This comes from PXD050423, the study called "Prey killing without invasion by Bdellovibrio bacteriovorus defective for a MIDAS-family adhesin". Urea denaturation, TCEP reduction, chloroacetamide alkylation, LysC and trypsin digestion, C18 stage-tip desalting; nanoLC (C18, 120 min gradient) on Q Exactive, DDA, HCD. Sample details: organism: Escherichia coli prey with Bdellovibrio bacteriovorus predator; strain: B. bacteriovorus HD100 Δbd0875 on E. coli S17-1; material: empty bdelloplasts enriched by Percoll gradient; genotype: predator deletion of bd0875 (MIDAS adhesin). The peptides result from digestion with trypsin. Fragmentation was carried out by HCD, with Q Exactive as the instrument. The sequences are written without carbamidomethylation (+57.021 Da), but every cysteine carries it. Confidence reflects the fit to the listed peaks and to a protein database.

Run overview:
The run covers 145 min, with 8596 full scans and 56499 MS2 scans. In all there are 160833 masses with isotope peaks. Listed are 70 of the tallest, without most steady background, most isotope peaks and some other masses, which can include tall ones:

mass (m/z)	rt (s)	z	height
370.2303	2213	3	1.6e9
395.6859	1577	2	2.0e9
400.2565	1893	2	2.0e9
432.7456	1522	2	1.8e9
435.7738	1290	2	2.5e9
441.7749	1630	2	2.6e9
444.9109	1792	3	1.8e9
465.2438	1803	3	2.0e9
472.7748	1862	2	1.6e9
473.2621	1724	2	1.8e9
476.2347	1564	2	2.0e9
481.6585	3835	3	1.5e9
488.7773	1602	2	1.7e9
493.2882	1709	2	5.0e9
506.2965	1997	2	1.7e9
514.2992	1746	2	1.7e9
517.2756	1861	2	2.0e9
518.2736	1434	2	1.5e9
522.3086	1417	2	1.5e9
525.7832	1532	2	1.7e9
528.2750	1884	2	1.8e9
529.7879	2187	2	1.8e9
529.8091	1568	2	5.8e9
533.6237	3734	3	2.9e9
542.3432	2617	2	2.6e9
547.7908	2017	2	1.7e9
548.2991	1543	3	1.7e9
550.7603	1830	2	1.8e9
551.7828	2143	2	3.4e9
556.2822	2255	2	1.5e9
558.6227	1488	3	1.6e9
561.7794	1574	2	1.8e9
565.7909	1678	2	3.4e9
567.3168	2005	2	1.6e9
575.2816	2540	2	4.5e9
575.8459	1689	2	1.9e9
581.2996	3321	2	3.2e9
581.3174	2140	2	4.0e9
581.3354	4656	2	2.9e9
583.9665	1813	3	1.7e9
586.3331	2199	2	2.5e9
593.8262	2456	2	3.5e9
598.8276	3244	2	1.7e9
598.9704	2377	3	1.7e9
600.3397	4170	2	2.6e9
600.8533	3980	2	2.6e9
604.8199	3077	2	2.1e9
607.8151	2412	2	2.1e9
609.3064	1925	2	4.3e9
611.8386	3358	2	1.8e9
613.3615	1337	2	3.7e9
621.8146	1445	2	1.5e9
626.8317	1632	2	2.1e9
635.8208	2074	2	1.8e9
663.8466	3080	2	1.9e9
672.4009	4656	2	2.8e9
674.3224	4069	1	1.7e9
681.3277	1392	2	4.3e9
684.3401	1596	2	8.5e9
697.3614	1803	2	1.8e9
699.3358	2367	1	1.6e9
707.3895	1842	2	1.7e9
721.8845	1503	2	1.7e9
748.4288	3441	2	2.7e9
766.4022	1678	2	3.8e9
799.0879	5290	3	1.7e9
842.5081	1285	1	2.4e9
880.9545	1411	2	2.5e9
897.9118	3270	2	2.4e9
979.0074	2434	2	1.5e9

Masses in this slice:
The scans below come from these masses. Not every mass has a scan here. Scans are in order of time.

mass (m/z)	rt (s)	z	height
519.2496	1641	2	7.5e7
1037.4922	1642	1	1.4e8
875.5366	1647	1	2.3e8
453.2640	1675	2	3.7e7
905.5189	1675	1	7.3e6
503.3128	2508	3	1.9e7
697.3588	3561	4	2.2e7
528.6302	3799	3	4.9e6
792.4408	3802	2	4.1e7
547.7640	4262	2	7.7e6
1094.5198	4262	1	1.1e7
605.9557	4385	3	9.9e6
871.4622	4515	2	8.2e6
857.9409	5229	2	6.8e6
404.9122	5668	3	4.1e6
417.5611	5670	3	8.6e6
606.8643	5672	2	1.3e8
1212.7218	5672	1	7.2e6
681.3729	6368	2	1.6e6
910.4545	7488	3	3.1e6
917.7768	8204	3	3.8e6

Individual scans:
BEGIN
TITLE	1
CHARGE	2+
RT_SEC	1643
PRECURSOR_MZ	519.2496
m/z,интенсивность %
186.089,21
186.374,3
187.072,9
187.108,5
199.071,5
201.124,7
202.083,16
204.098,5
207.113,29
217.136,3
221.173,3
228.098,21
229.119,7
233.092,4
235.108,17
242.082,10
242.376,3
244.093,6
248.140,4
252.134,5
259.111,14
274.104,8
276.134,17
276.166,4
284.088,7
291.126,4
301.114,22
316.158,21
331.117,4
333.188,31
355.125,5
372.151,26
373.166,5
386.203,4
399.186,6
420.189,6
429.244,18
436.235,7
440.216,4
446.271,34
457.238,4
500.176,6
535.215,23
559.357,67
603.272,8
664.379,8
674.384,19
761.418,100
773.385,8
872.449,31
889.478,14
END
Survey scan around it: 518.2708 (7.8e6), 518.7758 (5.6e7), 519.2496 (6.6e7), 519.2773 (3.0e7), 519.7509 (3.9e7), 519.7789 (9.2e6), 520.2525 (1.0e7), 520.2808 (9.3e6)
Peptide call: YAGQDIVSNA (confidence 85%)
Matched peaks:
m/z 207.113: a2
m/z 535.215: b5
m/z 186.089: y2-H2O
m/z 235.108: b2
m/z 187.072: y2-NH3
m/z 274.104: y3-NH3
m/z 420.189: b4
m/z 204.098: y2
m/z 291.126: y3

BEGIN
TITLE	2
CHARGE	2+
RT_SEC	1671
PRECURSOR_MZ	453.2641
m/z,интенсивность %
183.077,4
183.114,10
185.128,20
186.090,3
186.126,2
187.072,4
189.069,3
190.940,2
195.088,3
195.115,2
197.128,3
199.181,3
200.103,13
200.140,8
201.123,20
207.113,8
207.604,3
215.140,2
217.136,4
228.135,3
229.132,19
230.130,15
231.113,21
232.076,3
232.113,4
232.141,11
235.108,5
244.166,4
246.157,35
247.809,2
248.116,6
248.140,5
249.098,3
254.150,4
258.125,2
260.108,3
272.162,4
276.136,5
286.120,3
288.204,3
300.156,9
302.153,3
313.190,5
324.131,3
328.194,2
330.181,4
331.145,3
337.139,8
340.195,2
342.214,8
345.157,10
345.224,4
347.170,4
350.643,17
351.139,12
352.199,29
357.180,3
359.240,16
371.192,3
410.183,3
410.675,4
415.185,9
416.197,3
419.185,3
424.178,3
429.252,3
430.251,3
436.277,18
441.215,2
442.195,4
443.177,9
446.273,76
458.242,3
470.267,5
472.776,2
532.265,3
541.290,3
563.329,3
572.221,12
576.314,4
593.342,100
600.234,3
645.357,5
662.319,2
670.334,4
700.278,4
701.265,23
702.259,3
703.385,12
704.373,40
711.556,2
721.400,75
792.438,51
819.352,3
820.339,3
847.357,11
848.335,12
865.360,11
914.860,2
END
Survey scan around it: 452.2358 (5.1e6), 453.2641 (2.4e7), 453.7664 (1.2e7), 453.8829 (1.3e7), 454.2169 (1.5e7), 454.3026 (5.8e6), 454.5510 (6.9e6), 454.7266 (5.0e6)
Peptide call: LAQFSLAR (confidence 99%)
Matched peaks:
m/z 593.342: y5
m/z 446.273: y4
m/z 721.400: y6
m/z 792.438: y7
m/z 704.373: y6-NH3
m/z 246.157: y2
m/z 352.199: y6-H2O++
m/z 185.128: b2
m/z 201.123: SL internal
m/z 229.132: y2-NH3
m/z 359.240: y3
m/z 200.103: AQ internal
m/z 703.385: y6-H2O
m/z 183.114: SL-H2O internal
m/z 207.113: FS-CO internal
m/z 342.214: y3-NH3
m/z 235.108: FS internal
m/z 276.136: QF internal
m/z 313.190: b3
m/z 248.140: QF-CO internal
m/z 576.314: y5-NH3
m/z 254.150: SLA-H2O internal
m/z 272.162: SLA internal
m/z 347.170: AQF internal
m/z 429.252: y4-NH3

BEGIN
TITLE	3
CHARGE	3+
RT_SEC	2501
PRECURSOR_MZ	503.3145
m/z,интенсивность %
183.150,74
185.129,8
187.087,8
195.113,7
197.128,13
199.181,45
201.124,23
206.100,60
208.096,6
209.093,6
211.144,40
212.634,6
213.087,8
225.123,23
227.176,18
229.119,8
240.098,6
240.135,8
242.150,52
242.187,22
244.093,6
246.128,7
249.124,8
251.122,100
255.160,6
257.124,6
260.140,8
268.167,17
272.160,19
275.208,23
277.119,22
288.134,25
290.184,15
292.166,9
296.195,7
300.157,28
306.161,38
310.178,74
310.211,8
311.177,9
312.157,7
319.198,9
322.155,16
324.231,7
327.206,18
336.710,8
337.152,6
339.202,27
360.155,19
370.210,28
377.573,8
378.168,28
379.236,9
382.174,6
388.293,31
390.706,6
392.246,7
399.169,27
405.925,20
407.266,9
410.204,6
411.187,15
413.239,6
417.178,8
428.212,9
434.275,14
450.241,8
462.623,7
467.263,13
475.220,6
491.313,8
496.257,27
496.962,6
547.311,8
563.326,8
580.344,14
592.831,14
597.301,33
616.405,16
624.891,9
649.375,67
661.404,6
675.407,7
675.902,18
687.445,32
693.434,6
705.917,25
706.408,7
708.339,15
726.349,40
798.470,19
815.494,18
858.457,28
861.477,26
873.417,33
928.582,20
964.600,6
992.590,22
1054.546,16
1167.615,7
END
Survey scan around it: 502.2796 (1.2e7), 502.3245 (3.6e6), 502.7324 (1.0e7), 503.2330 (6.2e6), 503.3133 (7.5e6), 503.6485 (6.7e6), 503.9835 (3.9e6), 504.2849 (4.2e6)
Peptide call: LQQPLLQAIDLKK (confidence 99%)
Matched peaks:
m/z 242.150: b2
m/z 687.445: y6
m/z 388.293: y3
m/z 370.210: b3
m/z 225.123: b2-NH3
m/z 275.208: y2
m/z 928.582: y8
m/z 798.470: y7-NH3
m/z 815.494: y7
m/z 616.405: y5
m/z 580.344: b5
m/z 467.263: b4
m/z 624.891: y11-H2O++
m/z 563.326: b5-NH3
m/z 450.241: b4-NH3
m/z 693.434: b6

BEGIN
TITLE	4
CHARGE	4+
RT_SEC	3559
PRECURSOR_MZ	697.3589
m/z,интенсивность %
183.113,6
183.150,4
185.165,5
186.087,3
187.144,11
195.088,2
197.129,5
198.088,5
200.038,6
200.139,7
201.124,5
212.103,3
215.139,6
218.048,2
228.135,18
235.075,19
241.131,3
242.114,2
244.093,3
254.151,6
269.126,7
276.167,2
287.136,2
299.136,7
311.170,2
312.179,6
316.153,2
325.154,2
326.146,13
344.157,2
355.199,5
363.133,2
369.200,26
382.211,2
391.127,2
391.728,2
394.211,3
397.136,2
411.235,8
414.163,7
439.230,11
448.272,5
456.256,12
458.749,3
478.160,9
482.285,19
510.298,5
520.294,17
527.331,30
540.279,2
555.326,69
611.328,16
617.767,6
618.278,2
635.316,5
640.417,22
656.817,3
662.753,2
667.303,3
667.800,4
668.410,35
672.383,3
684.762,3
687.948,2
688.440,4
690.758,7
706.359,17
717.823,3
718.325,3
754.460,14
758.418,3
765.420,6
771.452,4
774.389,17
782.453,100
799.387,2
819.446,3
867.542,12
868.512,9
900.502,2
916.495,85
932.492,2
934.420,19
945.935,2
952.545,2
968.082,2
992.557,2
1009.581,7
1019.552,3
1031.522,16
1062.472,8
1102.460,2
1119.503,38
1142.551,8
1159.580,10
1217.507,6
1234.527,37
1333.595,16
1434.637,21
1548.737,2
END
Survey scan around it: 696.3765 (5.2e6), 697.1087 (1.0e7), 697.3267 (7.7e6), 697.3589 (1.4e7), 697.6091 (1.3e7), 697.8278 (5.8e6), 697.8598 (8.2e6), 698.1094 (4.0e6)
Peptide call: RELGVINIGGAGTITVDGQCYEIGHR isolated at M+1 (confidence 99%)
Matched peaks:
m/z 782.453: b7
m/z 555.326: b5
m/z 1119.503: y9
m/z 1234.527: y10
m/z 668.410: b6
m/z 527.331: a5
m/z 369.200: y3
m/z 640.417: a6
m/z 1434.637: y12
m/z 482.285: y4
m/z 934.420: y7
m/z 228.135: IN internal
m/z 774.389: y6
m/z 611.328: y5
m/z 1333.595: y11
m/z 754.460: a7
m/z 456.256: b4
m/z 187.144: TI-CO internal
m/z 439.230: b4-NH3
m/z 1062.472: y8
m/z 200.139: IN-CO internal
m/z 1009.581: b10
m/z 269.126: b2-NH3
m/z 215.139: TI internal
m/z 617.767: y10++
m/z 765.420: b7-NH3
m/z 183.113: TV-H2O internal
m/z 312.179: y2
m/z 1217.507: y10-NH3
m/z 448.272: b8++
m/z 197.129: TI-H2O internal
m/z 201.124: TV internal
m/z 667.800: y11++ iso1
m/z 186.087: GQ internal
m/z 718.325: y12++ iso1
m/z 667.303: y11++
m/z 717.823: y12++
m/z 382.211: b3-NH3
m/z 391.728: b7++
m/z 945.935: y18++
m/z 992.557: b10-NH3
m/z 287.136: GAGT internal
m/z 952.545: b9
m/z 195.088: GH internal
m/z 1102.460: y9-NH3

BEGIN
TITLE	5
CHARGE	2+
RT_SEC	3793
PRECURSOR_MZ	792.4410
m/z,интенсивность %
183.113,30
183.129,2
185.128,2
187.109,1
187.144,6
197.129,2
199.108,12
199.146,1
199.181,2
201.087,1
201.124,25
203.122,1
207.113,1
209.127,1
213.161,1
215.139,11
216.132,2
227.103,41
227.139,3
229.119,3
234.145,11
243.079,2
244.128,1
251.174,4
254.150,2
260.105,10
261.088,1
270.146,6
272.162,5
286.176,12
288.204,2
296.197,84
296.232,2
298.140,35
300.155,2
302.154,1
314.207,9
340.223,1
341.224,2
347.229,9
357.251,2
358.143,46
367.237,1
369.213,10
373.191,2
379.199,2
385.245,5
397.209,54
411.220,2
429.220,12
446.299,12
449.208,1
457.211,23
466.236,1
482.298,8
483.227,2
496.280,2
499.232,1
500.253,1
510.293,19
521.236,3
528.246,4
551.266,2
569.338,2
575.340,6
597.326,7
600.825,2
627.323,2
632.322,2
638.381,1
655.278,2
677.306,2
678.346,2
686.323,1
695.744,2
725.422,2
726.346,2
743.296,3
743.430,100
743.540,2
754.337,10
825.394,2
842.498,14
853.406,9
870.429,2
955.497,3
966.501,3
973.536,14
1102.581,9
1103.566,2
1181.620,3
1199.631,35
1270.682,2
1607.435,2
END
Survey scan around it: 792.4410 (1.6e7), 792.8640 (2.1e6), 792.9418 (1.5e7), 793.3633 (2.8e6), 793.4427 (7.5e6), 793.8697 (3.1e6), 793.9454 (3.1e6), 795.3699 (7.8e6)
Peptide call: VTLAPEMVPAEVISK (confidence 99%)
Matched peaks:
m/z 743.430: y7
m/z 296.197: b3-H2O
m/z 397.209: VPAE internal
m/z 358.143: PEM internal
m/z 227.103: PE internal
m/z 1199.631: y11
m/z 298.140: APE internal
m/z 183.113: b2-H2O
m/z 201.124: b2
m/z 457.211: PEMV internal
m/z 510.293: PAEVI internal
m/z 973.536: y9
m/z 842.498: y8
m/z 199.108: PE-CO internal
m/z 286.176: TLA internal
m/z 446.299: y4
m/z 234.145: y2
m/z 215.139: TL internal
m/z 314.207: b3
m/z 1102.581: y10
m/z 347.229: y3
m/z 482.298: b5
m/z 597.326: PAEVIS internal
m/z 575.340: y5
m/z 187.144: TL-CO internal
m/z 385.245: b4
m/z 229.119: EV internal
m/z 1181.620: y11-H2O
m/z 357.251: a4
m/z 725.422: y7-H2O
m/z 300.155: AEV internal
m/z 1270.682: y12
m/z 216.132: y2-H2O
m/z 627.323: y12-NH3++
m/z 197.129: VP internal
m/z 243.079: EM-H2O internal
m/z 185.128: LA internal
m/z 367.237: b4-H2O
m/z 213.161: VI internal
m/z 261.088: EM internal
m/z 201.087: AE internal

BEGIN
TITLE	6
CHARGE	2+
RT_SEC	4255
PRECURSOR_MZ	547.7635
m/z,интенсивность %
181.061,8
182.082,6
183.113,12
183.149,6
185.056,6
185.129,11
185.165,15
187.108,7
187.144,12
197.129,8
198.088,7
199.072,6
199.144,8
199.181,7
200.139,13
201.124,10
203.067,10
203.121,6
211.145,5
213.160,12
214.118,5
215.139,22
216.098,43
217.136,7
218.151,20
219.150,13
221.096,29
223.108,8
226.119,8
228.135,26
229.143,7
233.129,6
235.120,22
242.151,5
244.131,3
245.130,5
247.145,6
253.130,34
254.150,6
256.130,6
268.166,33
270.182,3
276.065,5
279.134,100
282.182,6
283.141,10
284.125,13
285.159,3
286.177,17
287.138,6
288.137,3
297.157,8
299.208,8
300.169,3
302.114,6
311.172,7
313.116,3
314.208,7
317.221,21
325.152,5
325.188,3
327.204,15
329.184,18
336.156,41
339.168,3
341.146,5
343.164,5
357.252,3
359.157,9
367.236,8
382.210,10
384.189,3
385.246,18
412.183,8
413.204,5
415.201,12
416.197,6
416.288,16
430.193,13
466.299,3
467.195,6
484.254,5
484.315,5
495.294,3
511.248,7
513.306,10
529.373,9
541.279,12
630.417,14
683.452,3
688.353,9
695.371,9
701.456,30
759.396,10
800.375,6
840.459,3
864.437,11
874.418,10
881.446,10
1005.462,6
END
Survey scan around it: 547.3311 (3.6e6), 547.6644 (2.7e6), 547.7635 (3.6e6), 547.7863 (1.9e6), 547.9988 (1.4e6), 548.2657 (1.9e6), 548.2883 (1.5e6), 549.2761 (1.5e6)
Peptide call: DSVGAVVMGPY (confidence 99%)
Matched peaks:
m/z 279.134: y2
m/z 336.156: y3
m/z 228.135: VGA internal
m/z 327.204: VGAV internal
m/z 430.193: b5
m/z 284.125: b3-H2O
m/z 203.067: b2
m/z 359.157: b4
m/z 412.183: b5-H2O
m/z 226.119: SVG-H2O internal
m/z 511.248: b6-H2O
m/z 185.056: b2-H2O
m/z 467.195: y4
m/z 182.082: y1
m/z 341.146: b4-H2O
m/z 244.131: SVG internal
m/z 270.182: AVV internal
m/z 288.137: VMG internal

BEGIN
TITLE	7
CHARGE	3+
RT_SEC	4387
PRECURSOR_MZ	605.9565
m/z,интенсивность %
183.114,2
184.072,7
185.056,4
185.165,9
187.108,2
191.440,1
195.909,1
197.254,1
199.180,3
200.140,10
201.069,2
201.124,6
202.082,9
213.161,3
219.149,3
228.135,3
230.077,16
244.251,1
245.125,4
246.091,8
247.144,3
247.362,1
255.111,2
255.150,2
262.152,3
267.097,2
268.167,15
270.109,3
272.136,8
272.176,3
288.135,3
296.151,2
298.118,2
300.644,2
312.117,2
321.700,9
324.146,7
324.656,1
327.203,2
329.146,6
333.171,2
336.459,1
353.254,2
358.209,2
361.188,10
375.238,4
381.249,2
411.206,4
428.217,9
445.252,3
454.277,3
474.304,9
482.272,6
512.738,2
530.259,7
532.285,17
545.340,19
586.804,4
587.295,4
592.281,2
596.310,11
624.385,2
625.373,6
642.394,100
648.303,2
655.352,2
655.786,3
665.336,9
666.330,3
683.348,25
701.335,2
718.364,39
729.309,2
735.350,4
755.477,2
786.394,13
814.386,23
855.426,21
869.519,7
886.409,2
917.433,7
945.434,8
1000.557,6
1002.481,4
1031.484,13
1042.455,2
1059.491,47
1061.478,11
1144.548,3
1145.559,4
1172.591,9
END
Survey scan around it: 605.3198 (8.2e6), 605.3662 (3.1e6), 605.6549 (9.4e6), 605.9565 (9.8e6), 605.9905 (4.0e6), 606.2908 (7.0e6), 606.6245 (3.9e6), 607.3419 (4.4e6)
Peptide call: NDVEWLGFHWSGNVR (confidence 99%)
Matched peaks:
m/z 1059.491: y9
m/z 718.364: y6
m/z 814.386: b7
m/z 855.426: y7
m/z 532.285: y5
m/z 230.077: b2
m/z 428.217: y7++
m/z 202.082: a2
m/z 1172.591: y10
m/z 530.259: y9++
m/z 329.146: b3
m/z 735.350: y12-H2O++
m/z 586.804: y10++
m/z 1002.481: y8
m/z 445.252: y4
m/z 701.335: y6-NH3
m/z 312.117: b3-NH3
Probable co-eluting peptide: RDPLNSMMNIPAVLSR, 3+, precursor 605.32. Ions: y2 262.152, b2 272.136, y3 375.238, y4 474.304, b4 482.272, y5 545.340, y6 642.394, b6 683.348, y7 755.477, y8 869.519, b8 945.434, y9 1000.557

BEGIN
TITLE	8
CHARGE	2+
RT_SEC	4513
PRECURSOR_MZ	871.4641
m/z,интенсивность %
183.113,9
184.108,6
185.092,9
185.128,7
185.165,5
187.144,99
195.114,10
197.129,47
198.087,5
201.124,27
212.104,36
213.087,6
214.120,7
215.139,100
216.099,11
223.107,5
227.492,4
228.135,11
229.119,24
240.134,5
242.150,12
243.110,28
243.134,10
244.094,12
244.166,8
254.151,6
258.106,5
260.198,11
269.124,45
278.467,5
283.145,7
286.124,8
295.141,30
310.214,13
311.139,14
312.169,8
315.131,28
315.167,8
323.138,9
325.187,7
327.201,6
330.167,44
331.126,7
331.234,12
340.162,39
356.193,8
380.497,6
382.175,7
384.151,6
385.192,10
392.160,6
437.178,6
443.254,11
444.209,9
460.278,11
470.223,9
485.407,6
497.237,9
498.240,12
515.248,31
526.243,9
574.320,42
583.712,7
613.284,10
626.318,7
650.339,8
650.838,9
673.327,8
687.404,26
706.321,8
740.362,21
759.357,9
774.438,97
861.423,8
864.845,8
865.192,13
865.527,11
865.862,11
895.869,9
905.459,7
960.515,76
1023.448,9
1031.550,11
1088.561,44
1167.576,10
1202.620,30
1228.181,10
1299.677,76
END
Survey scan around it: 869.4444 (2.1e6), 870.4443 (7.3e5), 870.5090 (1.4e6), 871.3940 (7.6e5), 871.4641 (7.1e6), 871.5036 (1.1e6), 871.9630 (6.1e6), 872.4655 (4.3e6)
Peptide call: ITLDPNGAWSLNEAIK (confidence 99%)
Matched peaks:
m/z 215.139: b2
m/z 187.144: a2
m/z 774.438: y7
m/z 1299.677: y12
m/z 960.515: y8
m/z 197.129: b2-H2O
m/z 269.124: PNG internal
m/z 330.167: TLD internal
m/z 574.320: y5
m/z 340.162: PNGA internal
m/z 212.104: PN internal
m/z 1202.620: y11
m/z 315.131: NEA internal
m/z 243.110: NGA internal
m/z 201.124: SL internal
m/z 687.404: y6
m/z 229.119: LD internal
m/z 310.214: b3-H2O
m/z 331.234: y3
m/z 244.094: NE internal
m/z 1031.550: y9
m/z 443.254: b4
m/z 216.099: NE-CO internal
m/z 260.198: y2
m/z 460.278: y4
m/z 228.135: LN internal
m/z 526.243: PNGAW internal
m/z 444.209: SLNE internal
m/z 650.838: y12++ iso1
m/z 183.113: SL-H2O internal
m/z 185.092: DP-CO internal
m/z 650.339: y12++
m/z 315.167: SLN internal
m/z 185.128: AI internal
m/z 384.151: DPNG internal
m/z 184.108: PN-CO internal
m/z 213.087: DP internal

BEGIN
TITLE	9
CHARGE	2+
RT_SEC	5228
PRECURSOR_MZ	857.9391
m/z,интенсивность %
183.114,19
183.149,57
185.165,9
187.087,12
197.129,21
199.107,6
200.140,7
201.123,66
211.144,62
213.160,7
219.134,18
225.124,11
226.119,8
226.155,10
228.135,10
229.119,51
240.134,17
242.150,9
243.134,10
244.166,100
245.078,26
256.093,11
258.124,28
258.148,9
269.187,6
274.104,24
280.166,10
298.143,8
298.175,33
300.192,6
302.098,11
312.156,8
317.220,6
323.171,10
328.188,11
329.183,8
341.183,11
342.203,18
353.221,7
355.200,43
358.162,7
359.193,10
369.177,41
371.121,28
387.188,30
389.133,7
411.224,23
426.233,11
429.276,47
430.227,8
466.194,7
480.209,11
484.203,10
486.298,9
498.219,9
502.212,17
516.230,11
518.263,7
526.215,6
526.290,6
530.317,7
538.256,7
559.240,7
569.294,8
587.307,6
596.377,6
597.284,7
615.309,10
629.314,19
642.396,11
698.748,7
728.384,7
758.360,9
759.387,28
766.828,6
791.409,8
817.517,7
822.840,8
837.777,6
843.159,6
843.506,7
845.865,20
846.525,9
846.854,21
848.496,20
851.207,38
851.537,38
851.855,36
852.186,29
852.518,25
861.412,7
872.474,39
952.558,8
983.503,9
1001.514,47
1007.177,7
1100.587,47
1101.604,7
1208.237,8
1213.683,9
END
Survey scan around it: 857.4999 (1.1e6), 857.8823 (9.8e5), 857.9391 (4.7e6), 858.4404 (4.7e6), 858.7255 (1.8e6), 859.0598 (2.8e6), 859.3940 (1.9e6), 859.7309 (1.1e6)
Peptide call: LDEGSLVELGSELEPK (confidence 99%)
Matched peaks:
m/z 244.166: y2
m/z 201.123: a2
m/z 229.119: b2
m/z 1100.587: y10
m/z 1001.514: y9
m/z 355.200: y3-H2O
m/z 872.474: y8
m/z 387.188: EGSL internal
m/z 759.387: y7
m/z 274.104: EGS internal
m/z 342.203: LVE internal
m/z 240.134: GSL-H2O internal
m/z 502.212: b5
m/z 302.098: DEG internal
m/z 256.093: EGS-H2O internal
m/z 484.203: b5-H2O
m/z 226.155: y2-H2O
m/z 615.309: b6
m/z 983.503: y9-H2O
m/z 1213.683: y11
m/z 258.148: GSL internal
m/z 486.298: y4
m/z 358.162: b3
m/z 597.284: b6-H2O
m/z 389.133: DEGS internal
m/z 300.192: SLV internal
m/z 587.307: a6

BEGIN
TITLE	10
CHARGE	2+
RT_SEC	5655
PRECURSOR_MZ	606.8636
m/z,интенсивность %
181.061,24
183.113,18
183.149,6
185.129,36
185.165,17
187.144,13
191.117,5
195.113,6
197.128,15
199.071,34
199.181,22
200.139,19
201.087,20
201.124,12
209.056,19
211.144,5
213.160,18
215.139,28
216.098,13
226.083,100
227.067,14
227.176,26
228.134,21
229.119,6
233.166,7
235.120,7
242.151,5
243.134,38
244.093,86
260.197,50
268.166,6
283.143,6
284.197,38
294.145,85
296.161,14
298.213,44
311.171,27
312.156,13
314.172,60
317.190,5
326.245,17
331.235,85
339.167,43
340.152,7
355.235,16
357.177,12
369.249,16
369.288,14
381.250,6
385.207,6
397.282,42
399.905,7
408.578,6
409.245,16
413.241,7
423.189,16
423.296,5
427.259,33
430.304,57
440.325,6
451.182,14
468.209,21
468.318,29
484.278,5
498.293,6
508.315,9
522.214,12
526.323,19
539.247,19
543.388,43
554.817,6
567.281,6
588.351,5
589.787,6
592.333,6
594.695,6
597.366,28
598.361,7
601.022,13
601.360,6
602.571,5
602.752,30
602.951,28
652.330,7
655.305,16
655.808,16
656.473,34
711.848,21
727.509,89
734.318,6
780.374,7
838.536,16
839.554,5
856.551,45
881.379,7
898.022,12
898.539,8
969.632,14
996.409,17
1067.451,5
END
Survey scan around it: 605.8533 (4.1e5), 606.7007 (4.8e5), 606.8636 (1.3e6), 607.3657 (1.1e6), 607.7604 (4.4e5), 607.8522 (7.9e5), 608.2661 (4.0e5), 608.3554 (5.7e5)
Peptide call: ENLEALLVALK (confidence 99%)
Matched peaks:
m/z 226.083: b2-H2O
m/z 727.509: y7
m/z 244.093: b2
m/z 331.235: y3
m/z 314.172: LEA internal
m/z 430.304: y4
m/z 260.197: y2
m/z 856.551: y8
m/z 298.213: ALL internal
m/z 543.388: y5
m/z 339.167: b3-H2O
m/z 397.282: ALLV internal
m/z 284.197: LVA internal
m/z 656.473: y6
m/z 427.259: LEAL internal
m/z 468.209: b4-H2O
m/z 539.247: b5-H2O
m/z 326.245: LLV internal
m/z 838.536: y8-H2O
m/z 296.161: LEA-H2O internal
m/z 227.067: b2-NH3
m/z 969.632: y9
m/z 216.098: a2
m/z 357.177: b3
m/z 340.152: b3-NH3
m/z 652.330: b6-H2O

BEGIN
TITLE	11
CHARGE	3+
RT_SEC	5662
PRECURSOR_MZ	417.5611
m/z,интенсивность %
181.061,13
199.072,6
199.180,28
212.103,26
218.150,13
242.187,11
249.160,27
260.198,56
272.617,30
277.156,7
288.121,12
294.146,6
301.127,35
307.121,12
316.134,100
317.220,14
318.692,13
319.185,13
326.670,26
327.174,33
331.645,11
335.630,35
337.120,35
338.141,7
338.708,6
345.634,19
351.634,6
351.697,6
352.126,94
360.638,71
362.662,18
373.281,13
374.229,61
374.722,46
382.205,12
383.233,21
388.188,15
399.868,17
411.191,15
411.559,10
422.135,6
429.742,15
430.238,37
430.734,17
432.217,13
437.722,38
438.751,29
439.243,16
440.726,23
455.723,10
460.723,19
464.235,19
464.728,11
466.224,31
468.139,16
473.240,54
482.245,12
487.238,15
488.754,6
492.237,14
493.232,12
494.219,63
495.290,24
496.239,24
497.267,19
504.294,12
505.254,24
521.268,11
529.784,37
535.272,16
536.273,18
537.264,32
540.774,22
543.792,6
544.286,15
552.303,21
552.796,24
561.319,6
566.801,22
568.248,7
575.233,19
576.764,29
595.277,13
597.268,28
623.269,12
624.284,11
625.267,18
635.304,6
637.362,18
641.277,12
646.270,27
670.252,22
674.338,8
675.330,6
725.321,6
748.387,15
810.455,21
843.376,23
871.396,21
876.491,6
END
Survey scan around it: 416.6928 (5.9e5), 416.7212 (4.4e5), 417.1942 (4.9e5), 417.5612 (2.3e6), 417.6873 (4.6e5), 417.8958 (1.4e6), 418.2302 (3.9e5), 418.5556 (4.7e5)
Peptide call: unassigned

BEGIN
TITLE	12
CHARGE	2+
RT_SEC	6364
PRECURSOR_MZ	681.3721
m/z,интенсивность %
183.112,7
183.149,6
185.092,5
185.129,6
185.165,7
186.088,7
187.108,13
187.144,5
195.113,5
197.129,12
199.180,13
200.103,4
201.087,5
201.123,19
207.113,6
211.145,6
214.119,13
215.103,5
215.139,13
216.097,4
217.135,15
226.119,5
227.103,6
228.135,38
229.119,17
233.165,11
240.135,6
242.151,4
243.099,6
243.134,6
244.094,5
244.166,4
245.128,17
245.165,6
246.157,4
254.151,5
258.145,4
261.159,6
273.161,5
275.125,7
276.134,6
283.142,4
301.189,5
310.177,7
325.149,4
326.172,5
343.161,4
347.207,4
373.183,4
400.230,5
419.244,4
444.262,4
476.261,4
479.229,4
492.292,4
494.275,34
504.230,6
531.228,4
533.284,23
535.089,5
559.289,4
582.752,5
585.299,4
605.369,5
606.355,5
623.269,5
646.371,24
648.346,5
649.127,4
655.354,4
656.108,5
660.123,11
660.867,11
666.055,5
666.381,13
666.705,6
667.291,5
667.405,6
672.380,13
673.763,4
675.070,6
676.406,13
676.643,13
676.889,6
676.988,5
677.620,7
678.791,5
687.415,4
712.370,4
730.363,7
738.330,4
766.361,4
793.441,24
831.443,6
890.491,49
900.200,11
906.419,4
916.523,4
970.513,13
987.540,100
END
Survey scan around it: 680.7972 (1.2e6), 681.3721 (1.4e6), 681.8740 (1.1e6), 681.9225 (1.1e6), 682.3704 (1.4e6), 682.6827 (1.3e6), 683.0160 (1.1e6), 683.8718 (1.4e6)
Peptide call: GIGFPPFLGGPFR (confidence 99%)
Matched peaks:
m/z 987.540: y9
m/z 890.491: y8
m/z 228.135: b3
m/z 494.275: y9++
m/z 793.441: y7
m/z 646.371: y6
m/z 533.284: y5
m/z 970.513: y9-NH3
m/z 419.244: y3
m/z 476.261: y4
m/z 559.289: y10-NH3++

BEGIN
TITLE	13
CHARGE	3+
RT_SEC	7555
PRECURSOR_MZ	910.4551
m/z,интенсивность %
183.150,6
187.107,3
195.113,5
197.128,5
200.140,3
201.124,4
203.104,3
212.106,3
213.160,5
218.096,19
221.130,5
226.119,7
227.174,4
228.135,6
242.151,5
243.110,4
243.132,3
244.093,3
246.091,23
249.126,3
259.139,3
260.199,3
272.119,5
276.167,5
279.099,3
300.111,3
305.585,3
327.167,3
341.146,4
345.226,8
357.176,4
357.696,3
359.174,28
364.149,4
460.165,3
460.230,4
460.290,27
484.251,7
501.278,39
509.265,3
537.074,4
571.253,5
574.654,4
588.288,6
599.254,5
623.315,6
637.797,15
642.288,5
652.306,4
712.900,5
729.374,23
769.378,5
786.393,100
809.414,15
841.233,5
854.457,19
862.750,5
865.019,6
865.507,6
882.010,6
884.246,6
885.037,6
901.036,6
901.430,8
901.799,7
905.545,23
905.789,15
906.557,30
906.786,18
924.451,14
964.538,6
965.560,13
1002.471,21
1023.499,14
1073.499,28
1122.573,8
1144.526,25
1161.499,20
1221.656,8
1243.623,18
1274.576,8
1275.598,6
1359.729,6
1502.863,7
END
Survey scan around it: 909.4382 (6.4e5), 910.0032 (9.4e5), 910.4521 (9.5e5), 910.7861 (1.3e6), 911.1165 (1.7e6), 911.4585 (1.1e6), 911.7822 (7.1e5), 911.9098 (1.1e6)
Peptide call: NMITGAAQMDGAILVVAATDGPMPQTR (confidence 99%)
Matched peaks:
m/z 786.393: y7
m/z 501.278: y4
m/z 1073.499: y10
m/z 359.174: b3
m/z 1144.526: y11
m/z 729.374: y6
m/z 246.091: b2
m/z 1002.471: y9
m/z 1161.499: b12
m/z 218.096: a2
m/z 1243.623: y12
m/z 1274.576: b13
m/z 901.430: y8
m/z 484.251: y4-NH3
m/z 226.119: PQ internal
m/z 588.288: b6
m/z 642.288: b7-NH3
m/z 571.253: b6-NH3
m/z 276.167: y2
m/z 242.151: GAI internal
m/z 213.160: LV internal
m/z 769.378: b8-H2O
m/z 460.230: b4
m/z 357.176: DGAI internal
m/z 227.174: IL internal
m/z 327.167: PQT internal
m/z 259.139: y2-NH3
m/z 244.093: DGA internal

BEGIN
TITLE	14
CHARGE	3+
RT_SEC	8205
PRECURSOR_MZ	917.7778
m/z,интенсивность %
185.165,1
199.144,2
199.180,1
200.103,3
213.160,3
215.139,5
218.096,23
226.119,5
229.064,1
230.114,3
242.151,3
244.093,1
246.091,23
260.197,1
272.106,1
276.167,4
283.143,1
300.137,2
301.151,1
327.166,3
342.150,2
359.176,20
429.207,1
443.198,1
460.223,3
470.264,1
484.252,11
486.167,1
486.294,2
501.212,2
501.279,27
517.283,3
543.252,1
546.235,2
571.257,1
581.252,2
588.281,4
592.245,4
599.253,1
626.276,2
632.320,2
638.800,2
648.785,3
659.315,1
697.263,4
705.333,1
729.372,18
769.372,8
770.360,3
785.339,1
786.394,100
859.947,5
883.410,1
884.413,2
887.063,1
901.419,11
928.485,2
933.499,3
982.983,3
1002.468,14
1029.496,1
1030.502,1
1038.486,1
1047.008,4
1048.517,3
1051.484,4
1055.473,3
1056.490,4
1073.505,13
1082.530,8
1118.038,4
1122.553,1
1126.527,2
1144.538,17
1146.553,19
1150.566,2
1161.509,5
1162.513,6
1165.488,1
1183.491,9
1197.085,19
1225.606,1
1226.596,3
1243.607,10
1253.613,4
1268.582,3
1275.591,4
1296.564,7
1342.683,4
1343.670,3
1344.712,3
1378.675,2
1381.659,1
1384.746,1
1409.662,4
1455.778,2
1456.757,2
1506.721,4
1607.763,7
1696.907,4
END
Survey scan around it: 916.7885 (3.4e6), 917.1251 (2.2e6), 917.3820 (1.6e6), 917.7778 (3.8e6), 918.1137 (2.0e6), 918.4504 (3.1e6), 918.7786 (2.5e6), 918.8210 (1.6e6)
Relative to scan 13, this peptide measures about 21.97 Da heavier. The peaks in common include that scan's y4, y6, y7, y8, y9, y10, y11 and y12. Shifted by that mass: that scan's b12 to 1183.491, b13 to 1296.564.
Peptide call: NMITGAAQMDGAILVVAATDGPMPQTR plus a sodium ion in place of a proton (+21.982 Da), site not determined (confidence 90%)
Matched peaks:
m/z 786.394: y7
m/z 501.279: y4
m/z 218.096: a2
m/z 246.091: b2
m/z 359.176: b3
m/z 1197.085: y24++
m/z 1146.553: y23++
m/z 729.372: y6
m/z 1144.538: y11
m/z 1002.468: y9
m/z 1073.505: y10
m/z 901.419: y8
m/z 484.252: y4-NH3
m/z 1243.607: y12
m/z 1183.491: b12
m/z 769.372: b8-H2O
m/z 1082.530: y21++
m/z 1296.564: b13
m/z 215.139: IT internal
m/z 226.119: PQ internal
m/z 1118.038: y22++
m/z 1342.683: y13
m/z 588.281: b6
m/z 1696.907: y17
m/z 1047.008: y20++
m/z 1056.490: y10-NH3
m/z 1253.613: y25++
m/z 1409.662: b14
m/z 276.167: y2
m/z 242.151: GAI internal
m/z 770.360: b8-NH3
m/z 213.160: LV internal
m/z 1226.596: y12-NH3
m/z 230.114: QT internal
m/z 982.983: y19++
m/z 1268.582: a13
m/z 327.166: PQT internal
m/z 460.223: b4
m/z 200.103: AQ internal
m/z 632.320: y5
m/z 199.144: VV internal
m/z 1126.527: y11-H2O
m/z 342.150: b3-NH3
m/z 1455.778: y14
m/z 1225.606: y12-H2O
m/z 659.315: b7
m/z 571.257: b6-NH3
m/z 1381.659: a14
m/z 185.165: LV-CO internal
m/z 1038.486: y20-NH3++
m/z 443.198: b4-NH3
m/z 883.410: y8-H2O
m/z 1165.488: b12-H2O
m/z 301.151: TGAA internal
m/z 229.064: b2-NH3

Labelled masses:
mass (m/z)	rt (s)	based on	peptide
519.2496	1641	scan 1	YAGQDIVSNA
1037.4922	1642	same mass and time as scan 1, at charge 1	YAGQDIVSNA
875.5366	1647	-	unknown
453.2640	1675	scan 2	LAQFSLAR
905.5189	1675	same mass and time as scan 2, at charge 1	LAQFSLAR
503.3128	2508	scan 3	LQQPLLQAIDLKK
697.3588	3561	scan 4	RELGVINIGGAGTITVDGQCYEIGHR isolated at M+1
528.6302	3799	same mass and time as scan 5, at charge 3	VTLAPEMVPAEVISK
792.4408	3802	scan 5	VTLAPEMVPAEVISK
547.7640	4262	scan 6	DSVGAVVMGPY
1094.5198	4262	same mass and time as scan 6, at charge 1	DSVGAVVMGPY
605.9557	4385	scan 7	NDVEWLGFHWSGNVR
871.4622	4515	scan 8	ITLDPNGAWSLNEAIK
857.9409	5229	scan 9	LDEGSLVELGSELEPK
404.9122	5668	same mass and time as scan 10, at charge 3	ENLEALLVALK
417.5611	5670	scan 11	unknown
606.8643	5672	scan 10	ENLEALLVALK
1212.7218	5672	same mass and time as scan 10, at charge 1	ENLEALLVALK
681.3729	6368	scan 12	GIGFPPFLGGPFR
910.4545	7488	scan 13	NMITGAAQMDGAILVVAATDGPMPQTR
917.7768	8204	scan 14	NMITGAAQMDGAILVVAATDGPMPQTR with a sodium ion in place of a proton (+21.982 Da) (unlocalised)